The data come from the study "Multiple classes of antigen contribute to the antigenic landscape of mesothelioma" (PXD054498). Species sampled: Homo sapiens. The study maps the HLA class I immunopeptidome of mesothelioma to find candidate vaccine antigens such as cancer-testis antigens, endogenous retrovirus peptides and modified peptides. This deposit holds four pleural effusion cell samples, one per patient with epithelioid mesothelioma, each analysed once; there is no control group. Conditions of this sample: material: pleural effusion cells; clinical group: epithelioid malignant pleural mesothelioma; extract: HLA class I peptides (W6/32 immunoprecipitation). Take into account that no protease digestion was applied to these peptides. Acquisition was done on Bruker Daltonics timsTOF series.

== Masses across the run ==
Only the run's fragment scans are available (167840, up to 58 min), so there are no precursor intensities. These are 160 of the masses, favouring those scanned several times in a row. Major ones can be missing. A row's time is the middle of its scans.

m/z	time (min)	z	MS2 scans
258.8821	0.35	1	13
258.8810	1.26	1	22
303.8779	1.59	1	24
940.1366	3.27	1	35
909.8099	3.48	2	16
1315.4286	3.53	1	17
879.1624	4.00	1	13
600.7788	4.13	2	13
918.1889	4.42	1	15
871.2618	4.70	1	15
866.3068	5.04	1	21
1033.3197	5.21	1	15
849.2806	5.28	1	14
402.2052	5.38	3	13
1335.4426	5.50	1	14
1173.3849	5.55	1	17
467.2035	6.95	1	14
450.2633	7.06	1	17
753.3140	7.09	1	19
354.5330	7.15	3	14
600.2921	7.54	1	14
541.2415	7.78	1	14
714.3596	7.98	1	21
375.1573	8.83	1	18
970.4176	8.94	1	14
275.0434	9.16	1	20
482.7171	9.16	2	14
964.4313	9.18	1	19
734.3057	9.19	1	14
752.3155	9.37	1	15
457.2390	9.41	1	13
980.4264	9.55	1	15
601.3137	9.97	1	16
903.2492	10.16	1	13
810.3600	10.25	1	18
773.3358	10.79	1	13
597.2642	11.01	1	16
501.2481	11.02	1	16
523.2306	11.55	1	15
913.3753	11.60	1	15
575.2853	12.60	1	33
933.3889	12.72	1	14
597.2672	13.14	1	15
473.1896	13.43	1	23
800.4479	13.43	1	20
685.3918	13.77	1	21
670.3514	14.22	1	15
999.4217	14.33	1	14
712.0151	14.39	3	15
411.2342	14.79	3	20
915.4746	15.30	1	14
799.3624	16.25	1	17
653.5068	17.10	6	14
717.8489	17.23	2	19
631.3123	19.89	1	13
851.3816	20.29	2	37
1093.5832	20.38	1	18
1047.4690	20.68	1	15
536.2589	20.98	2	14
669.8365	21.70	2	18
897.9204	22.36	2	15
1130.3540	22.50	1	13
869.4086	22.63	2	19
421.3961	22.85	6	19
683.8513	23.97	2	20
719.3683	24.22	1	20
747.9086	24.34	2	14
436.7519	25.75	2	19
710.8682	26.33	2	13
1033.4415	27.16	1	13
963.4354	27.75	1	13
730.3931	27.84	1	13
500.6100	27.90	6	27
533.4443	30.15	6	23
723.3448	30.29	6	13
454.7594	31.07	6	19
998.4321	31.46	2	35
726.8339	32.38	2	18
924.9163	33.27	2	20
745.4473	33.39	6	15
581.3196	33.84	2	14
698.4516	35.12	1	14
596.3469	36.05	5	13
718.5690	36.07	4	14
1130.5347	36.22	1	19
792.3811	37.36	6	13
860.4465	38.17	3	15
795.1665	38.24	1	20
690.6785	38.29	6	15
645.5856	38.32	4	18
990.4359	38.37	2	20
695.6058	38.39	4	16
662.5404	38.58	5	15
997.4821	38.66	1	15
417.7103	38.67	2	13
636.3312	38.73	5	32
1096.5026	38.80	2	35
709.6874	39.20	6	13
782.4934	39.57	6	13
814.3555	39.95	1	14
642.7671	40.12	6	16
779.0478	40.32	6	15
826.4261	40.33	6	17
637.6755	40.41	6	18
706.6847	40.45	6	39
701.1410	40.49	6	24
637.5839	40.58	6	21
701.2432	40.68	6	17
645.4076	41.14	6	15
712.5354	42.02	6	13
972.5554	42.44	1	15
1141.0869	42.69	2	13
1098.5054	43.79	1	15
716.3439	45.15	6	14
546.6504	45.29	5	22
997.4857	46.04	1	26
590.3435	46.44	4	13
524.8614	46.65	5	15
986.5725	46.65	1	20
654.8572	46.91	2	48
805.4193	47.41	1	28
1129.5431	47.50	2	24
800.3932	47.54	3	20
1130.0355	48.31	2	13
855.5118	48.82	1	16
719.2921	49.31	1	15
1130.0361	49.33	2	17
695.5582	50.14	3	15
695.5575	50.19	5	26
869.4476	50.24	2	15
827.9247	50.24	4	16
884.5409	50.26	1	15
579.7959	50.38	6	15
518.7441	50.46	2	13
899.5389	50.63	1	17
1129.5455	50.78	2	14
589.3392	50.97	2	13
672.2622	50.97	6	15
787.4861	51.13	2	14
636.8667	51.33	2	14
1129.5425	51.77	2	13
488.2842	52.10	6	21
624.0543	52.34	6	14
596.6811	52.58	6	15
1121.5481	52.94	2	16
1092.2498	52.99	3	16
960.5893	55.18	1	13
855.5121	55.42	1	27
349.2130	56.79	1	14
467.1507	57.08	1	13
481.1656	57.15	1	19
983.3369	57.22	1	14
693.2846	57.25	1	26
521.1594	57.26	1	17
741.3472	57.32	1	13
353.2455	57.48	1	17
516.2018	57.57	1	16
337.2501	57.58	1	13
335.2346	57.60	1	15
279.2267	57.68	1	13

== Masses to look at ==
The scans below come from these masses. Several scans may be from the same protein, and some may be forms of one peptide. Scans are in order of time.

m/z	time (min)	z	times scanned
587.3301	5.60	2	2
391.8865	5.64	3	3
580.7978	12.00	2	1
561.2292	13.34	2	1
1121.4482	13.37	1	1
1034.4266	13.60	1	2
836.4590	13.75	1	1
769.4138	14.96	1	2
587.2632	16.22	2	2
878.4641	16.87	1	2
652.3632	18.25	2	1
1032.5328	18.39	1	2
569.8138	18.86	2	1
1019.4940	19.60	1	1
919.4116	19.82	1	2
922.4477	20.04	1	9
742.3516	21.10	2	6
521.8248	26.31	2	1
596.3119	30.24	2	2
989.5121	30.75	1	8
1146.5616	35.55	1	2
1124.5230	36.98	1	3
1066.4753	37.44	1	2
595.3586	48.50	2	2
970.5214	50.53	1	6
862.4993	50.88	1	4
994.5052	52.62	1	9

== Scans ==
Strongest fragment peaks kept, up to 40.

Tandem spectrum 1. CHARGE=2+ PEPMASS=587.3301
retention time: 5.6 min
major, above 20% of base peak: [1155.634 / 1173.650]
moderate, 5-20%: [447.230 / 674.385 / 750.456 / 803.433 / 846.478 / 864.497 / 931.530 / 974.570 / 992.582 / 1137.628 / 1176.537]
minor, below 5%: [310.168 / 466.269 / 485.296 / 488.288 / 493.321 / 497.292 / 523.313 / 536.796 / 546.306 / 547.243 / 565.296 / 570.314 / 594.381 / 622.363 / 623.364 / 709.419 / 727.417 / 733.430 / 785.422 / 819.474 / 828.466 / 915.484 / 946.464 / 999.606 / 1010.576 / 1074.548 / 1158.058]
Interpreted peaks: 310.168 y2, 447.230 y3, 466.269 y7^2+, 488.288 b8-NH3^2+, 493.321 internal KVHK, 546.306 y4, 674.385 y5, 709.419 b6-H2O, 727.417 b6, 785.422 y6-H2O, 803.433 y6, 846.478 b7-H2O, 864.497 b7, 931.530 y7, 974.570 b8-H2O, 992.582 b8, 1173.650 precursor
First choice: EIKEKVHKY [0.99]
Source protein: Ras association domain-containing protein 3 (RASSF3, Q86WH2)

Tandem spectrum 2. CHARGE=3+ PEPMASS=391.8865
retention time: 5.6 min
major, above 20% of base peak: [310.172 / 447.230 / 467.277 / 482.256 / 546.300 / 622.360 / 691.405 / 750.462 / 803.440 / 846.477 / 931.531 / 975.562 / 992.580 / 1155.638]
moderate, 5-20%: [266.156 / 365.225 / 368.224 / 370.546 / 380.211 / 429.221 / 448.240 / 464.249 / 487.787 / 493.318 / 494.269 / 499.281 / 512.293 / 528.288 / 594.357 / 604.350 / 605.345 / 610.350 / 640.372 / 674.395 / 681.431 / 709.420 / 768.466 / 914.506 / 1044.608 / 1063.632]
The same neutral mass as scan 1, in a different charge state and at about the same time. The peaks in common include scan 1's b8, y2, y3, y4, y5, y6 and y7.
Interpreted peaks: 266.156 internal HK, 310.172 y2, 365.225 internal KVH, 429.221 y3-H2O, 447.230 y3, 448.240 y3 isotope, 482.256 b4-H2O, 487.787 b8-H2O^2+, 493.318 internal KVHK, 494.269 internal EKVH, 528.288 y4-H2O, 546.300 y4, 610.350 b5-H2O, 674.395 y5, 709.420 b6-H2O, 803.440 y6, 846.477 b7-H2O, 914.506 y7-NH3, 931.531 y7, 975.562 b8-NH3, 992.580 b8, 1044.608 y8
First choice: EIKEKVHKY [0.99]
Source protein: Ras association domain-containing protein 3 (RASSF3, Q86WH2)

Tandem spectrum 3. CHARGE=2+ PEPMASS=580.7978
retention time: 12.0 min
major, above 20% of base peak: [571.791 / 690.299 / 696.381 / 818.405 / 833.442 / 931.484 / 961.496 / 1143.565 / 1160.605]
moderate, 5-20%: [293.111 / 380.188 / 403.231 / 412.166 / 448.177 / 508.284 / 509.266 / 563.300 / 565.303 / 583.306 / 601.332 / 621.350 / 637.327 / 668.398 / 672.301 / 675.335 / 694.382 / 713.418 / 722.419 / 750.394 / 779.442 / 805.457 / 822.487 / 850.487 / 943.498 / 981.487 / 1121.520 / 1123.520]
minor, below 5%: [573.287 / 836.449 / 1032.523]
Interpreted peaks: 293.111 y2-H2O, 380.188 internal EIH, 448.177 y3, 508.284 internal KEIH, 571.791 precursor-H2O^2+, 583.306 b5-NH3, 672.301 y5-H2O, 690.299 y5, 696.381 b6-NH3, 713.418 b6, 818.405 y6, 822.487 a7, 833.442 b7-NH3, 850.487 b7, 931.484 y7, 961.496 b8-H2O, 1032.523 y8, 1160.605 precursor
First choice: QTIKEIHEY [0.99]
Source protein: Ubiquitin carboxyl-terminal hydrolase 32 (USP32, Q8NFA0)

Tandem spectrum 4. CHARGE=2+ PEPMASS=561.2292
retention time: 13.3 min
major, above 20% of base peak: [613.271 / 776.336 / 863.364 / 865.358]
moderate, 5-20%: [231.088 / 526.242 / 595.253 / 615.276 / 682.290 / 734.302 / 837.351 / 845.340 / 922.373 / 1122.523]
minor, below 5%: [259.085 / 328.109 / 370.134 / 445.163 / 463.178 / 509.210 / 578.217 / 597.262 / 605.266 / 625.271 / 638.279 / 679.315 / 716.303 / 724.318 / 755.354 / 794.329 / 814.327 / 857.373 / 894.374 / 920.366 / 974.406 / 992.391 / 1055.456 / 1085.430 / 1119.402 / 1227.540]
Interpreted peaks: 231.088 a2, 259.085 b2, 328.109 b3-H2O, 370.134 y3, 509.210 y4-NH3, 526.242 y4, 578.217 b5-H2O, 595.253 y5-H2O, 613.271 y5, 734.302 b6-H2O, 776.336 y6, 845.340 y7-H2O, 863.364 y7, 865.358 b7-H2O, 922.373 b8-H2O, 974.406 y8-H2O, 992.391 y8
First choice: EESYSRMGY [0.99]
Source protein: Splicing factor, proline- and glutamine-rich (SFPQ, P23246)

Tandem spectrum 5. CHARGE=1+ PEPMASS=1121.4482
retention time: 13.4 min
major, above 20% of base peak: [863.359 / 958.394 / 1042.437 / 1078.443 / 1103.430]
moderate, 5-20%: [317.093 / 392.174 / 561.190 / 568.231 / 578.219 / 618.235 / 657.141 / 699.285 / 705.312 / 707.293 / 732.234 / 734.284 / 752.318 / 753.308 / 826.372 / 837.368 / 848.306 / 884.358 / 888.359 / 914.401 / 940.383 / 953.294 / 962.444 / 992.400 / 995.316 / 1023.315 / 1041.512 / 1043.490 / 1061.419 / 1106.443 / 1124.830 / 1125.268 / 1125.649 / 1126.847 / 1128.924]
Interpreted peaks: 578.219 b5-H2O, 734.284 b6-H2O, 752.318 b6, 863.359 y7, 940.383 b8, 992.400 y8, 1103.430 precursor-H2O
First choice: EESYSRMGY [0.99]
Source protein: Splicing factor, proline- and glutamine-rich (SFPQ, P23246)

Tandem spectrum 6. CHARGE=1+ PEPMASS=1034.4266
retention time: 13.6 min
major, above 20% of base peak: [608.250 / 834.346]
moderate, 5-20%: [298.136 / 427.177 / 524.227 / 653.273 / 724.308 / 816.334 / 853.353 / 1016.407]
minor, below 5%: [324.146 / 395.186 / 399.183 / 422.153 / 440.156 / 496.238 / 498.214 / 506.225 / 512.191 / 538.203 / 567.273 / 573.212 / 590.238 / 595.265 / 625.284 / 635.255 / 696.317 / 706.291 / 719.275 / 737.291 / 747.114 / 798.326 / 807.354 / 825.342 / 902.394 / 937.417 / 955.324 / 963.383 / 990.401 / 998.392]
Interpreted peaks: 298.136 b3, 324.146 internal PEP, 395.186 internal PEPA, 399.183 a4, 422.153 y3-H2O, 427.177 b4, 496.238 a5, 524.227 b5, 567.273 a6, 590.238 y5-H2O, 595.265 b6, 608.250 y5, 653.273 internal PEPAEE, 696.317 a7, 706.291 b7-H2O, 719.275 y6-H2O, 724.308 b7, 737.291 y6, 816.334 y7-H2O, 825.342 a8, 834.346 y7, 853.353 b8, 963.383 y8, 1016.407 precursor-H2O
First choice: AEPEPAEEY [0.99]
Source protein: Caprin-1 (CAPRIN1, Q14444)

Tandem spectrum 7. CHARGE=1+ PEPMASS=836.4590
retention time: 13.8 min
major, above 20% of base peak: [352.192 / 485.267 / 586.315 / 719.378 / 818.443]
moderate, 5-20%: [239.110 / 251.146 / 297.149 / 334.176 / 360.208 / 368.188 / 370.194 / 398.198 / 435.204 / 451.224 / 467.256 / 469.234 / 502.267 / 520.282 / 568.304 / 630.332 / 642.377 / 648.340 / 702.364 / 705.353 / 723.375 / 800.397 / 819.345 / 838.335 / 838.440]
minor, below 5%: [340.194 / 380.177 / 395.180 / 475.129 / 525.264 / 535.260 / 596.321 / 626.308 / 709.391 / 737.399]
Interpreted peaks: 239.110 internal HT, 251.146 b2, 297.149 internal PAGA, 352.192 b3, 368.188 internal PAGAA, 485.267 y6, 502.267 b5-H2O, 520.282 b5, 568.304 y7-H2O, 586.315 y7, 630.332 b7-H2O, 648.340 b7, 705.353 y8-H2O, 719.378 b8, 723.375 y8, 818.443 precursor-H2O
First choice: IHTPAGAAV [0.99]
Source protein: Alpha-adducin (ADD1, P35611)

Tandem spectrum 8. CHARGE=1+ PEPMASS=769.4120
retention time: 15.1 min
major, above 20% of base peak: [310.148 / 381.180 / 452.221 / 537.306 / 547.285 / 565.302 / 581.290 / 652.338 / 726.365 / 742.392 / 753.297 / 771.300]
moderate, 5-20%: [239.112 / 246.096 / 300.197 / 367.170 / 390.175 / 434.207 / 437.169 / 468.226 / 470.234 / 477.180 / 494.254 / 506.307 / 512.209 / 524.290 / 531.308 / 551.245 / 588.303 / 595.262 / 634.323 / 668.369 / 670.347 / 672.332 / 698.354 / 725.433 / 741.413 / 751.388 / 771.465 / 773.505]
Interpreted peaks: 239.112 b2, 310.148 b3, 381.180 b4, 434.207 b5-H2O, 452.221 b5, 531.308 y6, 537.306 a6, 547.285 b6-H2O, 565.302 b6, 634.323 b7-H2O, 652.338 b7, 668.369 y7
First choice: THAAALSV [0.98]
Source protein: Splicing factor, proline- and glutamine-rich (SFPQ, P23246)

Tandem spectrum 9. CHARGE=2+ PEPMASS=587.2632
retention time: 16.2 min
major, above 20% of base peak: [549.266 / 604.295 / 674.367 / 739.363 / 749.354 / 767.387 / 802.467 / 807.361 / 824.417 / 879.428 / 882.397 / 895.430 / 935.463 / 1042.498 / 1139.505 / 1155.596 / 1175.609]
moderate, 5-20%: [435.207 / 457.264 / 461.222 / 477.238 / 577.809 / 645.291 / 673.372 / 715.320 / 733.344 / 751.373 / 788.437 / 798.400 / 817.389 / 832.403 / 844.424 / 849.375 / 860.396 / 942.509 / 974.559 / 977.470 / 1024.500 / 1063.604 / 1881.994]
Interpreted peaks: 549.266 b4, 749.354 b6-H2O, 767.387 b6, 882.397 y7, 895.430 b7, 1024.500 b8
First choice: YQKEFAQEM [0.99]
Source protein: Sushi domain-containing protein 1 (SUSD1, Q6UWL2)

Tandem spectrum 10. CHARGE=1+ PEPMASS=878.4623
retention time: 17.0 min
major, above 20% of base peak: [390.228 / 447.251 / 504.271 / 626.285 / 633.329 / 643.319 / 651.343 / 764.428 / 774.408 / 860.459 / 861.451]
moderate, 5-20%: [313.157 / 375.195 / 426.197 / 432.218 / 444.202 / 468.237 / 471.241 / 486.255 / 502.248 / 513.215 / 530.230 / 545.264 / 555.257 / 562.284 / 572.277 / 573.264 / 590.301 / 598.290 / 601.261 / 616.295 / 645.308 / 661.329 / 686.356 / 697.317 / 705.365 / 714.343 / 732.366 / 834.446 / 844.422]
Interpreted peaks: 375.195 b3, 390.228 y4, 432.218 b4, 447.251 y5, 471.241 b5-H2O, 486.255 y6-H2O, 504.271 y6, 572.277 b6-H2O, 573.264 b6-NH3, 590.301 b6, 633.329 y7-H2O, 643.319 b7-H2O, 651.343 y7, 661.329 b7, 714.343 b8-H2O, 732.366 b8, 764.428 y8, 860.459 precursor-H2O, 861.451 precursor-NH3
First choice: NLFGGTAAK [0.99]
Source protein: WASH complex subunit 2A (WASHC2A, Q641Q2) (or a close relative)

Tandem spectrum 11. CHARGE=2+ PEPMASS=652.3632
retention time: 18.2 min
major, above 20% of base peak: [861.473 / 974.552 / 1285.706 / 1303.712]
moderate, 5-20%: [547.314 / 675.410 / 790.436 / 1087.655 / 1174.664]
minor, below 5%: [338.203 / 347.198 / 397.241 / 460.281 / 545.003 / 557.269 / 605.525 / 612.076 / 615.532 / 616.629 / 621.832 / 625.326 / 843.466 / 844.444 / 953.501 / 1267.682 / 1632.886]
Interpreted peaks: 338.203 y6^2+, 347.198 y3, 460.281 y4, 547.314 y5, 675.410 y6, 790.436 y7, 843.466 y8-H2O, 844.444 b8, 861.473 y8, 974.552 y9, 1087.655 y10, 1174.664 y11, 1303.712 precursor
First choice: ESILADKSLATR [0.99]
Source protein: 26S proteasome non-ATPase regulatory subunit 10 (PSMD10, O75832)

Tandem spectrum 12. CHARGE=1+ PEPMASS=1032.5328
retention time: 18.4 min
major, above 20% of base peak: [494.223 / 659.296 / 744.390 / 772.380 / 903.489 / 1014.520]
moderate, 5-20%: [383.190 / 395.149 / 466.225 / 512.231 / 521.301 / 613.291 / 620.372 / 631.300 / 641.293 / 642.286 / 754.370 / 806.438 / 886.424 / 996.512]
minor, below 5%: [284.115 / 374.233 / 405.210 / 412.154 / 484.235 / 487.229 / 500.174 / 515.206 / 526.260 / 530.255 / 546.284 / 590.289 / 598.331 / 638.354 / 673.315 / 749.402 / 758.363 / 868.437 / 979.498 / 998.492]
Interpreted peaks: 284.115 b3, 374.233 y3, 383.190 internal PGEV, 395.149 b4-H2O, 484.235 a5, 494.223 b5-H2O, 512.231 b5, 521.301 y4, 530.255 internal PGEVF, 620.372 y5, 631.300 a6, 641.293 b6-H2O, 642.286 b6-H2O isotope, 659.296 b6, 744.390 a7, 749.402 y6, 754.370 b7-H2O, 772.380 b7, 806.438 y7, 886.424 b8, 903.489 y8, 1014.520 precursor-H2O
First choice: EPGEVFINK [0.99]
Source protein: Splicing factor, proline- and glutamine-rich (SFPQ, P23246)

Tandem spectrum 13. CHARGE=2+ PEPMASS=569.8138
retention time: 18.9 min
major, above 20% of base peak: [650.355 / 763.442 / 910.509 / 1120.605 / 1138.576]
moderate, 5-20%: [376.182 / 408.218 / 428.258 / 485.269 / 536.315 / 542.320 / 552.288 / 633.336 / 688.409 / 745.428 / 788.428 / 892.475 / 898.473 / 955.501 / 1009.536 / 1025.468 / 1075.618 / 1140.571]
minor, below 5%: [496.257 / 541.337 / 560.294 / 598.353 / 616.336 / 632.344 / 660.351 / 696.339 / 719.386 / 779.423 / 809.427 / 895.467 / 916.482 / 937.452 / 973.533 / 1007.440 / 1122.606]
Interpreted peaks: 376.182 b3, 408.218 y4, 428.258 internal NKGK, 536.315 y5, 633.336 y6-NH3, 650.355 y6, 763.442 y7, 788.428 b7, 910.509 y8, 973.533 b9
First choice: EVFINKGKGF [0.99]
Source protein: Splicing factor, proline- and glutamine-rich (SFPQ, P23246)

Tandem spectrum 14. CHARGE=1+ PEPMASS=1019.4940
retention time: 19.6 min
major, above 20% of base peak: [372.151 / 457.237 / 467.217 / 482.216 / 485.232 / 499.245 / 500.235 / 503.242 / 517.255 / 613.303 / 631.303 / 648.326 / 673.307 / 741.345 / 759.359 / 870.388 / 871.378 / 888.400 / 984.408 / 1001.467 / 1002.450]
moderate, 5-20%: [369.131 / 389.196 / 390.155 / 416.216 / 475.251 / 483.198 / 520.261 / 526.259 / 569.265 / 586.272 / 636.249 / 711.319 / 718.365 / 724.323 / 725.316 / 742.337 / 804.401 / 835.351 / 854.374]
Interpreted peaks: 372.151 b4-H2O, 389.196 y3, 390.155 b4, 416.216 internal QSSI, 457.237 internal SIQQ, 475.251 a5, 485.232 b5-H2O, 499.245 y4-H2O, 500.235 y4-NH3, 503.242 b5, 517.255 y4, 613.303 b6-H2O, 631.303 b6, 741.345 b7-H2O, 742.337 b7-NH3, 759.359 b7, 804.401 y7, 870.388 b8-H2O, 871.378 b8-NH3, 888.400 b8, 1001.467 precursor-H2O, 1002.450 precursor-NH3
First choice: SQSSIQQEL [0.99]
Source protein: Zinc finger CCCH domain-containing protein 13 (ZC3H13, Q5T200)

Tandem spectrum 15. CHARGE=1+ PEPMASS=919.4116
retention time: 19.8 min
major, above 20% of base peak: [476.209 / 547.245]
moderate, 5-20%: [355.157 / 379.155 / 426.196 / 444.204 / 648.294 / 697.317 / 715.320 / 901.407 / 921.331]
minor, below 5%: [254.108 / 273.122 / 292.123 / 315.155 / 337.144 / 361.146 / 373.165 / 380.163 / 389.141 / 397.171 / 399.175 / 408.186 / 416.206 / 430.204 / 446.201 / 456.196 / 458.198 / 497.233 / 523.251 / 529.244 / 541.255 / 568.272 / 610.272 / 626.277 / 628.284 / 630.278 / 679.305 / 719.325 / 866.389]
Interpreted peaks: 292.123 y2, 355.157 b4-H2O, 361.146 y3-H2O, 373.165 b4, 379.155 y3, 416.206 a5, 426.196 b5-H2O, 444.204 b5, 458.198 y4-H2O, 476.209 y4, 523.251 b6-H2O, 529.244 y5-H2O, 541.255 b6, 547.245 y5, 610.272 b7-H2O, 628.284 b7, 630.278 y6-H2O, 648.294 y6, 697.317 b8-H2O, 715.320 b8, 719.325 y7, 901.407 precursor-H2O
First choice: EAATAPSSW [0.99]
Source protein: Peroxisomal biogenesis factor 39 (PEX39, Q5I0X4)

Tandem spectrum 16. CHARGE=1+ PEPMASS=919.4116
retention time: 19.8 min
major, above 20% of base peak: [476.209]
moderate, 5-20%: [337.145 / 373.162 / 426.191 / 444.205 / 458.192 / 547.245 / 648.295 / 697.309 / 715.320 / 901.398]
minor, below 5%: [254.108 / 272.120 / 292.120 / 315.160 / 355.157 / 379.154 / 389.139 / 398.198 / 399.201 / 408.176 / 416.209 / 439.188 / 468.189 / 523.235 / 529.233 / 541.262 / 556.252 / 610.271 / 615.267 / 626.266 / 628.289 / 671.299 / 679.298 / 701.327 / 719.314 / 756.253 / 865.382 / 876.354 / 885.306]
The same precursor as scan 15 and at about the same time. Recurring here: that scan's b7, b8, y2, y3, y4, y5, y6 and y7.
Interpreted peaks: 272.120 b3, 292.120 y2, 315.160 internal AATA, 355.157 b4-H2O, 373.162 b4, 379.154 y3, 416.209 a5, 426.191 b5-H2O, 444.205 b5, 458.192 y4-H2O, 476.209 y4, 523.235 b6-H2O, 529.233 y5-H2O, 541.262 b6, 547.245 y5, 610.271 b7-H2O, 628.289 b7, 648.295 y6, 697.309 b8-H2O, 701.327 y7-H2O, 715.320 b8, 719.314 y7, 901.398 precursor-H2O
First choice: EAATAPSSW [0.99]
Source protein: Peroxisomal biogenesis factor 39 (PEX39, Q5I0X4)

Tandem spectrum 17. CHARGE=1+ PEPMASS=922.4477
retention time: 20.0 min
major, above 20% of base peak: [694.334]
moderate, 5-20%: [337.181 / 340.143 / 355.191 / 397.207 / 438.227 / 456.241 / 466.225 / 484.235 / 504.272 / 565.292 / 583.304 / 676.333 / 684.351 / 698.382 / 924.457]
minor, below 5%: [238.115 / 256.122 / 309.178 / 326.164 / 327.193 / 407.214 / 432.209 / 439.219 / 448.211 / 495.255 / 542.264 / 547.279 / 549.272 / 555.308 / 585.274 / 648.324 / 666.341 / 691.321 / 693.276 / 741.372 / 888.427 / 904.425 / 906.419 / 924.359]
Interpreted peaks: 326.164 b3, 340.143 y3, 355.191 internal VPAS, 397.207 b4, 439.219 y4, 456.241 a5, 466.225 b5-H2O, 484.235 b5, 555.308 a6, 565.292 b6-H2O, 583.304 b6, 666.341 b7-H2O, 676.333 y7-H2O, 684.351 b7, 694.334 y7, 741.372 b8, 904.425 precursor-H2O
First choice: EVPASVTGY [0.99]
Source protein: Alpha-adducin (ADD1, P35611)

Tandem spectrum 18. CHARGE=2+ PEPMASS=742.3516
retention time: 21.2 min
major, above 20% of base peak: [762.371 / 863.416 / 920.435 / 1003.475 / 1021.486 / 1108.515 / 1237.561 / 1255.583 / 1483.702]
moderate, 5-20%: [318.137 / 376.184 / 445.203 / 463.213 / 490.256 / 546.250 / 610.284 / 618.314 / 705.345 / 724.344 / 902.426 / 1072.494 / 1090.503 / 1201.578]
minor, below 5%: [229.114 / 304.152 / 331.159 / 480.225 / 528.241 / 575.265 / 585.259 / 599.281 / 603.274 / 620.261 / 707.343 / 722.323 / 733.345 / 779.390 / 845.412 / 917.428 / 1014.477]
Interpreted peaks: 229.114 b2, 304.152 y2, 376.184 b3, 445.203 b4-H2O, 463.213 b4, 490.256 y4, 546.250 b5-H2O, 603.274 b6-H2O, 618.314 y5, 705.345 y6, 722.323 b7, 733.345 precursor-H2O^2+, 762.371 y7, 845.412 y8-H2O, 863.416 y8, 902.426 y9-H2O, 920.435 y9, 1003.475 y10-H2O, 1021.486 y10, 1090.503 y11-H2O, 1108.515 y11, 1237.561 y12-H2O, 1255.583 y12, 1483.702 precursor
First choice: DIFSTGTGSQSVER [0.99]
Source protein: WASH complex subunit 2A (WASHC2A, Q641Q2) (or a close relative)

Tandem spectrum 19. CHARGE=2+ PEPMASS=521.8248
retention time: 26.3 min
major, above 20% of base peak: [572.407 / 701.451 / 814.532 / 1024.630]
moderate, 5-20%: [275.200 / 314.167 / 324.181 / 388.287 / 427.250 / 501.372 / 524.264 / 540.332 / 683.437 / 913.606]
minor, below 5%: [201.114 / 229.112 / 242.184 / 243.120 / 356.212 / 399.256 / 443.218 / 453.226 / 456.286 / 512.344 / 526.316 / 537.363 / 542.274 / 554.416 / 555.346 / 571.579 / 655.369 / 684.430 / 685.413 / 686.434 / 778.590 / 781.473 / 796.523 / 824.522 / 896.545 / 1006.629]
Interpreted peaks: 201.114 a2, 229.112 b2, 242.184 internal LK, 275.200 y2, 314.167 internal IEA, 324.181 b3-H2O, 388.287 y3, 399.256 y7-NH3^2+, 427.250 internal IEAL, 453.226 b4-H2O, 501.372 y4, 524.264 b5-H2O, 542.274 b5, 572.407 y5, 655.369 b6, 683.437 y6-H2O, 684.430 y6-NH3, 701.451 y6, 796.523 y7-H2O, 814.532 y7, 896.545 b8, 913.606 y8
First choice: EVIEALLKK [0.99]
Source protein: Ras association domain-containing protein 3 (RASSF3, Q86WH2)

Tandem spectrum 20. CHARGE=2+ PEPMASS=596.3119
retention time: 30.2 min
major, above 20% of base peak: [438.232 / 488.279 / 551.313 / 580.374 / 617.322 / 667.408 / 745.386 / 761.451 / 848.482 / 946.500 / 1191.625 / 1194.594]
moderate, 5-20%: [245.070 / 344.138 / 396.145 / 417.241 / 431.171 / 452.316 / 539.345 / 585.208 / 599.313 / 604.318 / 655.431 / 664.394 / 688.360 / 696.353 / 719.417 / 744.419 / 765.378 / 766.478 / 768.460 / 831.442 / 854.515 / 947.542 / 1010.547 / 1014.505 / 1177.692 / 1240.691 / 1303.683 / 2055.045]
Interpreted peaks: 245.070 b2, 344.138 b3, 431.171 b4, 438.232 y3, 452.316 internal PLLK, 551.313 y4, 580.374 internal PLLKQ, 664.394 y5, 744.419 y6-NH3, 761.451 y6, 831.442 y7-NH3, 848.482 y7, 947.542 y8, 1010.547 b9, 1191.625 precursor
First choice: DEVSPLLKQY [0.99]
Source protein: Negative elongation factor B (NELFB, Q8WX92)

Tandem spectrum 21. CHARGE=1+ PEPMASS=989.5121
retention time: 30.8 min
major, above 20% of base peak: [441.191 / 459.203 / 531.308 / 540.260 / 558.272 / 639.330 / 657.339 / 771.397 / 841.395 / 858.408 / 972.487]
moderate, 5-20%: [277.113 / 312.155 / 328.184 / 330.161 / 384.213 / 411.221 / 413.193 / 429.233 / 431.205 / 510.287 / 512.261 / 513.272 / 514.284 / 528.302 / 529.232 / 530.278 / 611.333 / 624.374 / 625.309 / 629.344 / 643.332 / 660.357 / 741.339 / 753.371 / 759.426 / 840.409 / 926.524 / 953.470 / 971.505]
Interpreted peaks: 328.184 internal VEV, 330.161 b3, 429.233 internal TVEV, 431.205 a4, 441.191 b4-H2O, 459.203 b4, 514.284 y5-NH3, 530.278 a5, 531.308 y5, 540.260 b5-H2O, 558.272 b5, 629.344 a6, 639.330 b6-H2O, 643.332 y6-NH3, 657.339 b6, 660.357 y6, 753.371 b7-H2O, 759.426 y7, 771.397 b7, 840.409 b8-H2O, 841.395 b8-NH3, 858.408 b8, 971.505 precursor-H2O, 972.487 precursor-NH3
First choice: ETVEVVNSL [0.99]
Source protein: Caprin-1 (CAPRIN1, Q14444)

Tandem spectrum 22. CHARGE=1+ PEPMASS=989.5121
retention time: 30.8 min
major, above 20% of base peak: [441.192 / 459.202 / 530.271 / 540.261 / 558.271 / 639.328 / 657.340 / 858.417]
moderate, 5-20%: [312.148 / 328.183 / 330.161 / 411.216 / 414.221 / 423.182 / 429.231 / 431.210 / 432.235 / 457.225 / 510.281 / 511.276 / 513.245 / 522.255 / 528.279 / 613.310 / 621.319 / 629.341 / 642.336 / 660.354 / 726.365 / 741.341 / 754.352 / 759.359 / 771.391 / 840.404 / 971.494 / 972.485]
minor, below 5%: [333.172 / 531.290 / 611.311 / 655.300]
Same precursor as scan 21 and at about the same time. The peaks in common include that scan's b3, b4, b5, b6, b7, b8 and y6.
Interpreted peaks: 328.183 internal VEV, 330.161 b3, 333.172 y3, 414.221 y4-H2O, 429.231 internal TVEV, 431.210 a4, 432.235 y4, 441.192 b4-H2O, 459.202 b4, 530.271 a5, 540.261 b5-H2O, 558.271 b5, 629.341 a6, 639.328 b6-H2O, 642.336 y6-H2O, 657.340 b6, 660.354 y6, 754.352 b7-NH3, 771.391 b7, 840.404 b8-H2O, 858.417 b8, 971.494 precursor-H2O, 972.485 precursor-NH3
First choice: ETVEVVNSL [0.99]
Source protein: Caprin-1 (CAPRIN1, Q14444)

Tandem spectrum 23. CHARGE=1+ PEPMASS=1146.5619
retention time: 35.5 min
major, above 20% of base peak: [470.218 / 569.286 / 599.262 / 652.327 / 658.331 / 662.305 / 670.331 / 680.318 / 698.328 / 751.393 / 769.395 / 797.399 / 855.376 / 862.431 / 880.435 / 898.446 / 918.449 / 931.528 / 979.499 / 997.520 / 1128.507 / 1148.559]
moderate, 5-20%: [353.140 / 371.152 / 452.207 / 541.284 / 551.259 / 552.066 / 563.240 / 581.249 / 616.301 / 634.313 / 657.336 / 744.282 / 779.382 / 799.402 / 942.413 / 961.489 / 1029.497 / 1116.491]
Interpreted peaks: 371.152 internal PDGT, 470.218 internal PDGTV, 569.286 internal PDGTVV, 581.249 b6-H2O, 599.262 b6, 670.331 a7, 680.318 b7-H2O, 698.328 b7, 769.395 a8, 779.382 b8-H2O, 797.399 b8, 880.435 b9-H2O, 898.446 b9, 918.449 y9, 979.499 b10-H2O, 997.520 b10
First choice: EVPDGTVVTVM [0.99]
Source protein: Runt-related transcription factor 2 (RUNX2, Q13950)

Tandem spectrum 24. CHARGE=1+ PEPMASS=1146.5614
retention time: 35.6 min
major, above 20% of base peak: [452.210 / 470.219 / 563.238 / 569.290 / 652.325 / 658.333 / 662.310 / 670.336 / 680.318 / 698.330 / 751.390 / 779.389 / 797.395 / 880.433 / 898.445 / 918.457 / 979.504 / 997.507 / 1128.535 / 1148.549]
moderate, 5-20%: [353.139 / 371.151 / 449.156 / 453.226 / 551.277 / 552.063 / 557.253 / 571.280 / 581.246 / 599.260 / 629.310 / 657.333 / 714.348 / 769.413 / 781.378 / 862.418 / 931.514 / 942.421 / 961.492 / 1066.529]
The same precursor as scan 23 and at about the same time. The peaks in common include that scan's b6, b7, b8, b9, b10 and y9.
Interpreted peaks: 371.151 internal PDGT, 470.219 internal PDGTV, 569.290 internal PDGTVV, 581.246 b6-H2O, 599.260 b6, 670.336 a7, 680.318 b7-H2O, 698.330 b7, 779.389 b8-H2O, 797.395 b8, 880.433 b9-H2O, 898.445 b9, 918.457 y9, 979.504 b10-H2O, 997.507 b10, 1128.535 precursor-H2O
First choice: EVPDGTVVTVM [0.99]
Source protein: Runt-related transcription factor 2 (RUNX2, Q13950)

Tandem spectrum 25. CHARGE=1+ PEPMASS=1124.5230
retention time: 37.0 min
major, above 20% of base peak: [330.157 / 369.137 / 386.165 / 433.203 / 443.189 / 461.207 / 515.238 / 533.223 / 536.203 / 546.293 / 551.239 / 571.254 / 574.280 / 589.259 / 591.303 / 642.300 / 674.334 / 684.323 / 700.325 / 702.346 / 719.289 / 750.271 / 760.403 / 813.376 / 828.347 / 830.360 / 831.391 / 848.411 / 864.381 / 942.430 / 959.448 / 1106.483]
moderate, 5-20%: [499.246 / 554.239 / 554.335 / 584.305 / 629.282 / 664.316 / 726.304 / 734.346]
Interpreted peaks: 330.157 b3, 386.165 internal QEQ, 433.203 a4, 443.189 b4-H2O, 461.207 b4, 499.246 internal IQEQ, 533.223 y4-H2O, 546.293 a5, 551.239 y4, 574.280 b5, 664.316 y5, 684.323 b6-H2O, 702.346 b6, 813.376 b7-H2O, 831.391 b7, 864.381 y7-H2O, 942.430 b8-NH3, 959.448 b8, 1106.483 precursor-H2O
First choice: LESMIQEQF [0.99]
Source protein: Alpha-adducin (ADD1, P35611)

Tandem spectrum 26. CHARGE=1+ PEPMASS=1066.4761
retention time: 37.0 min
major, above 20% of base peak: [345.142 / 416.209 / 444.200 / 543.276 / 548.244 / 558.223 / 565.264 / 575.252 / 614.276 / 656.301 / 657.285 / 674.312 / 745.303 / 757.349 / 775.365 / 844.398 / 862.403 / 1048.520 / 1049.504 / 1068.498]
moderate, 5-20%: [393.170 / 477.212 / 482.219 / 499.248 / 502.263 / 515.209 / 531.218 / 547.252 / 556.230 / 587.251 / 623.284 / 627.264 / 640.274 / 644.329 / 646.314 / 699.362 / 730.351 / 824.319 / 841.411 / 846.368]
Interpreted peaks: 345.142 b3, 393.170 y3, 416.209 a4, 444.200 b4, 547.252 a5, 558.223 b5-NH3, 575.252 b5, 623.284 y5, 646.314 a6, 656.301 b6-H2O, 657.285 b6-NH3, 674.312 b6, 757.349 b7-H2O, 775.365 b7, 844.398 b8-H2O, 862.403 b8
First choice: TENVMVTSW [0.99]
Source protein: Phosphoinositide 3-kinase regulatory subunit 4 (PIK3R4, Q99570)

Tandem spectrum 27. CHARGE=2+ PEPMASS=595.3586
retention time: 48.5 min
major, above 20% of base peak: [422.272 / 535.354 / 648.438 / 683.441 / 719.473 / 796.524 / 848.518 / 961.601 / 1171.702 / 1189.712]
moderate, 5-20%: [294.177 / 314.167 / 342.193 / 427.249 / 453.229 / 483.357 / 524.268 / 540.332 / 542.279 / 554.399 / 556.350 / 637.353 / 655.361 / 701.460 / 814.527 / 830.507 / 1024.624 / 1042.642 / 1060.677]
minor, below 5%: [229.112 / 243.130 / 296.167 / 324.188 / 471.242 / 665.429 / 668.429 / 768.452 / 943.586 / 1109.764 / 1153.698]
Compared with scan 19, the neutral mass is about 147.07 Da heavier. Shared peaks include scan 19's b2, b5 and b6. Shifted by that mass: that scan's y2 to 422.272 (y3 here), y3 to 535.354 (y4 here), y4 to 648.438 (y5 here), y5 to 719.473 (y6 here), y6 to 848.518 (y7 here).
Interpreted peaks: 229.112 b2, 243.130 internal IE, 294.177 y2, 314.167 internal IEA, 324.188 b3-H2O, 342.193 b3, 422.272 y3, 427.249 internal IEAL, 453.229 b4-H2O, 471.242 b4, 483.357 internal LLKK, 524.268 b5-H2O, 535.354 y4, 542.279 b5, 637.353 b6-H2O, 648.438 y5, 655.361 b6, 719.473 y6, 768.452 b7, 830.507 y7-H2O, 848.518 y7, 943.586 y8-H2O, 961.601 y8, 1024.624 b9, 1042.642 y9-H2O, 1060.677 y9, 1189.712 precursor
First choice: EVIEALLKKF [0.99]
Source protein: Ras association domain-containing protein 3 (RASSF3, Q86WH2)

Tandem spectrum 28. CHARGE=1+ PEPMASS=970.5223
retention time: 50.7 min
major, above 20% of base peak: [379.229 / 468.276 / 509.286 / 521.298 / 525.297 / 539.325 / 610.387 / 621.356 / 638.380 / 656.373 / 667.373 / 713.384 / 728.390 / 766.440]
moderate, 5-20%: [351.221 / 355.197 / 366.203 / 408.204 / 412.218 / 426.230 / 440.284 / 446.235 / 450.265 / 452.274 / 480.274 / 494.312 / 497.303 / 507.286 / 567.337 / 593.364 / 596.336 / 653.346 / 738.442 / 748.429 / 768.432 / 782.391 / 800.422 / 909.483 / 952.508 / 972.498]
Interpreted peaks: 355.197 internal SGPL, 412.218 b5, 446.235 y3, 497.303 a6, 507.286 b6-H2O, 525.297 b6, 610.387 a7, 638.380 b7, 656.373 y5, 713.384 y6, 738.442 a8, 748.429 b8-H2O, 766.440 b8, 800.422 y7, 952.508 precursor-H2O
First choice: AVSGPLLQW [0.98]
Source protein: Lys-63-specific deubiquitinase BRCC36 (BRCC3, P46736)

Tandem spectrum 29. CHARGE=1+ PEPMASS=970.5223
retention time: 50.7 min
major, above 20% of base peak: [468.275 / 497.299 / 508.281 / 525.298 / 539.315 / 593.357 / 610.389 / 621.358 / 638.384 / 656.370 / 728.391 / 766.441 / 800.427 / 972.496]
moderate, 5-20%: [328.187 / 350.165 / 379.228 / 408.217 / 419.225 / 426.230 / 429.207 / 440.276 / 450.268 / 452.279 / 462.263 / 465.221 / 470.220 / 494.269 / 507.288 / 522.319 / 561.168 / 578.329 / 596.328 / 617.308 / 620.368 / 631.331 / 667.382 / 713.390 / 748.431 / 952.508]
The same precursor as scan 28 and at about the same time. Recurring here: that scan's b6, b7, b8, y5, y6 and y7.
Interpreted peaks: 452.279 internal PLLQ, 497.299 a6, 507.288 b6-H2O, 525.298 b6, 610.389 a7, 620.368 b7-H2O, 638.384 b7, 656.370 y5, 713.390 y6, 748.431 b8-H2O, 766.441 b8, 800.427 y7, 952.508 precursor-H2O
First choice: AVSGPLLQW [0.99]
Source protein: Lys-63-specific deubiquitinase BRCC36 (BRCC3, P46736)
Looks chimeric with: ELPPALPSF [z=1] - 350.165 y3, 621.358 b6, 631.331 y6, 728.391 y7

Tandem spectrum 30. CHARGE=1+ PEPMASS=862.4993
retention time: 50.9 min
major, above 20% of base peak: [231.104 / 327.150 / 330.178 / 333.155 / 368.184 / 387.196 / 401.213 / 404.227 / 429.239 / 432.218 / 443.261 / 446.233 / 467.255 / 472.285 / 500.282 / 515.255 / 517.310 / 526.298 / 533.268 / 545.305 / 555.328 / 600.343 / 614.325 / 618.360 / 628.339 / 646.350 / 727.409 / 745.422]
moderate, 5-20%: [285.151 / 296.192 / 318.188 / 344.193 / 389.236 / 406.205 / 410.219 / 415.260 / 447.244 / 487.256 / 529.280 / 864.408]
Interpreted peaks: 285.151 b4, 404.227 a5, 432.218 b5, 517.310 a6, 545.305 b6, 618.360 a7, 628.339 b7-H2O, 646.350 b7, 727.409 b8-H2O, 745.422 b8
First choice: GAVGFITVV [0.95]
Source protein: Phosphoinositide 3-kinase regulatory subunit 4 (PIK3R4, Q99570)

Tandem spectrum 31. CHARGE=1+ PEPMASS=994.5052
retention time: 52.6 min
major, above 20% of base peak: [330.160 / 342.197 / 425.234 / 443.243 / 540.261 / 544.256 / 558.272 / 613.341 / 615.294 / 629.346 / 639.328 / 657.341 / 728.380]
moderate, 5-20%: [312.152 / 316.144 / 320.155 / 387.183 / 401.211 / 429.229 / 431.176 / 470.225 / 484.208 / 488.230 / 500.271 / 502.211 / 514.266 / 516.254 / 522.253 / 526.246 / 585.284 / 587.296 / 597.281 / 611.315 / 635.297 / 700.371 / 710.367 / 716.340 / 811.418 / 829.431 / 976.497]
Interpreted peaks: 312.152 internal ITD-H2O, 316.144 internal TDV, 320.155 y3-H2O, 330.160 internal ITD, 342.197 b3, 387.183 internal TDVA, 425.234 b4-H2O, 429.229 internal ITDV, 443.243 b4, 540.261 b5-H2O, 558.272 b5, 629.346 a6, 635.297 y6-H2O, 639.328 b6-H2O, 657.341 b6, 710.367 b7-H2O, 728.380 b7, 811.418 b8-H2O, 829.431 b8, 976.497 precursor-H2O
First choice: DIITDVATF [0.99]
Source protein: Phosphoinositide 3-kinase regulatory subunit 4 (PIK3R4, Q99570)

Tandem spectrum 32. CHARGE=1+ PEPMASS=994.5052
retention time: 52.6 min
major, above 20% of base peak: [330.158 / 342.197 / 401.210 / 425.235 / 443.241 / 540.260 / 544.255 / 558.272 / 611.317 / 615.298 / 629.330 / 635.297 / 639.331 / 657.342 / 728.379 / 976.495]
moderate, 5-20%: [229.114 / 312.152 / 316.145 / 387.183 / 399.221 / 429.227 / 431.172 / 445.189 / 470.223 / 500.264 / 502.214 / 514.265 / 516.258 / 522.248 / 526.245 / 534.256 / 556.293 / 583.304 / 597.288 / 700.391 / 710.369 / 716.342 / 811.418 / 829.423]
The same precursor as scan 31 and at about the same time. Shared peaks include scan 31's b3, b4, b5, b6, b7 and b8.
Interpreted peaks: 229.114 b2, 312.152 internal ITD-H2O, 316.145 internal TDV, 330.158 internal ITD, 342.197 b3, 387.183 internal TDVA, 425.235 b4-H2O, 429.227 internal ITDV, 443.241 b4, 534.256 y5-H2O, 540.260 b5-H2O, 558.272 b5, 635.297 y6-H2O, 639.331 b6-H2O, 657.342 b6, 700.391 a7, 710.369 b7-H2O, 728.379 b7, 811.418 b8-H2O, 829.423 b8, 976.495 precursor-H2O
First choice: DIITDVATF [0.99]
Source protein: Phosphoinositide 3-kinase regulatory subunit 4 (PIK3R4, Q99570)

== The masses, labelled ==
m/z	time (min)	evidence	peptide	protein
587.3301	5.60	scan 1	EIKEKVHKY	RASSF3
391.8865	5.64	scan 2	EIKEKVHKY	RASSF3
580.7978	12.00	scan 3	QTIKEIHEY	USP32
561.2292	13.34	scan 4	EESYSRMGY	SFPQ
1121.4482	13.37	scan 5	EESYSRMGY	SFPQ
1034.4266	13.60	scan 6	AEPEPAEEY	CAPRIN1
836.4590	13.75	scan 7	IHTPAGAAV	ADD1
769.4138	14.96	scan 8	THAAALSV	SFPQ
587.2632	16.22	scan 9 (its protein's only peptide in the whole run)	YQKEFAQEM	SUSD1 (rests on one peptide)
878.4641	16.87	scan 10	NLFGGTAAK	WASHC2A (or a close relative)
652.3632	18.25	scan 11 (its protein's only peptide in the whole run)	ESILADKSLATR	PSMD10 (rests on one peptide)
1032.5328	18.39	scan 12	EPGEVFINK	SFPQ
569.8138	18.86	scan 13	EVFINKGKGF	SFPQ
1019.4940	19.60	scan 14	SQSSIQQEL	ZC3H13
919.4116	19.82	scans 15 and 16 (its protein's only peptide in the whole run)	EAATAPSSW	PEX39 (rests on one peptide)
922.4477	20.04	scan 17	EVPASVTGY	ADD1
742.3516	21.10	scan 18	DIFSTGTGSQSVER	WASHC2A (or a close relative)
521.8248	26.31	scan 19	EVIEALLKK	RASSF3
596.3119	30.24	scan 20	DEVSPLLKQY	NELFB
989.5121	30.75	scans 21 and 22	ETVEVVNSL	CAPRIN1
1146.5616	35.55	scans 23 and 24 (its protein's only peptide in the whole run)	EVPDGTVVTVM	RUNX2 (rests on one peptide)
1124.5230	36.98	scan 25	LESMIQEQF	ADD1
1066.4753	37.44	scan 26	TENVMVTSW	PIK3R4
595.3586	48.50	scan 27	EVIEALLKKF	RASSF3
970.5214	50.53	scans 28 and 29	AVSGPLLQW	BRCC3
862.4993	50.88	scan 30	GAVGFITVV	PIK3R4
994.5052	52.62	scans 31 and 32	DIITDVATF	PIK3R4

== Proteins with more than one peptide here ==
- Scans 1, 2, 19 and 27: 3 peptides of Ras association domain-containing protein 3 (RASSF3, Q86WH2). These scans cover residues 53-61 and 123-132 of its 238 residues.
- Scans 4, 5, 8, 12 and 13: 4 peptides of Splicing factor, proline- and glutamine-rich (SFPQ, P23246). These scans cover residues 322-334, 368-375 and 594-602 of its 707 residues.
- Scans 6, 21 and 22: 2 peptides of Caprin-1 (CAPRIN1, Q14444). These scans cover residues 275-283 and 319-327 of its 709 residues.
- Scans 7, 17 and 25: 3 peptides of Alpha-adducin (ADD1, P35611). These scans cover residues 71-79, 240-248 and 411-419 of its 737 residues.
- Scans 10 and 18: 2 peptides of WASH complex subunit 2A (WASHC2A, Q641Q2). These scans cover residues 581-589 and 1134-1147 of its 1341 residues. Each could also come from a close relative.
- Scans 26, 30, 31 and 32: 3 peptides of Phosphoinositide 3-kinase regulatory subunit 4 (PIK3R4, Q99570). These scans cover residues 151-159, 674-682 and 1330-1338 of its 1358 residues.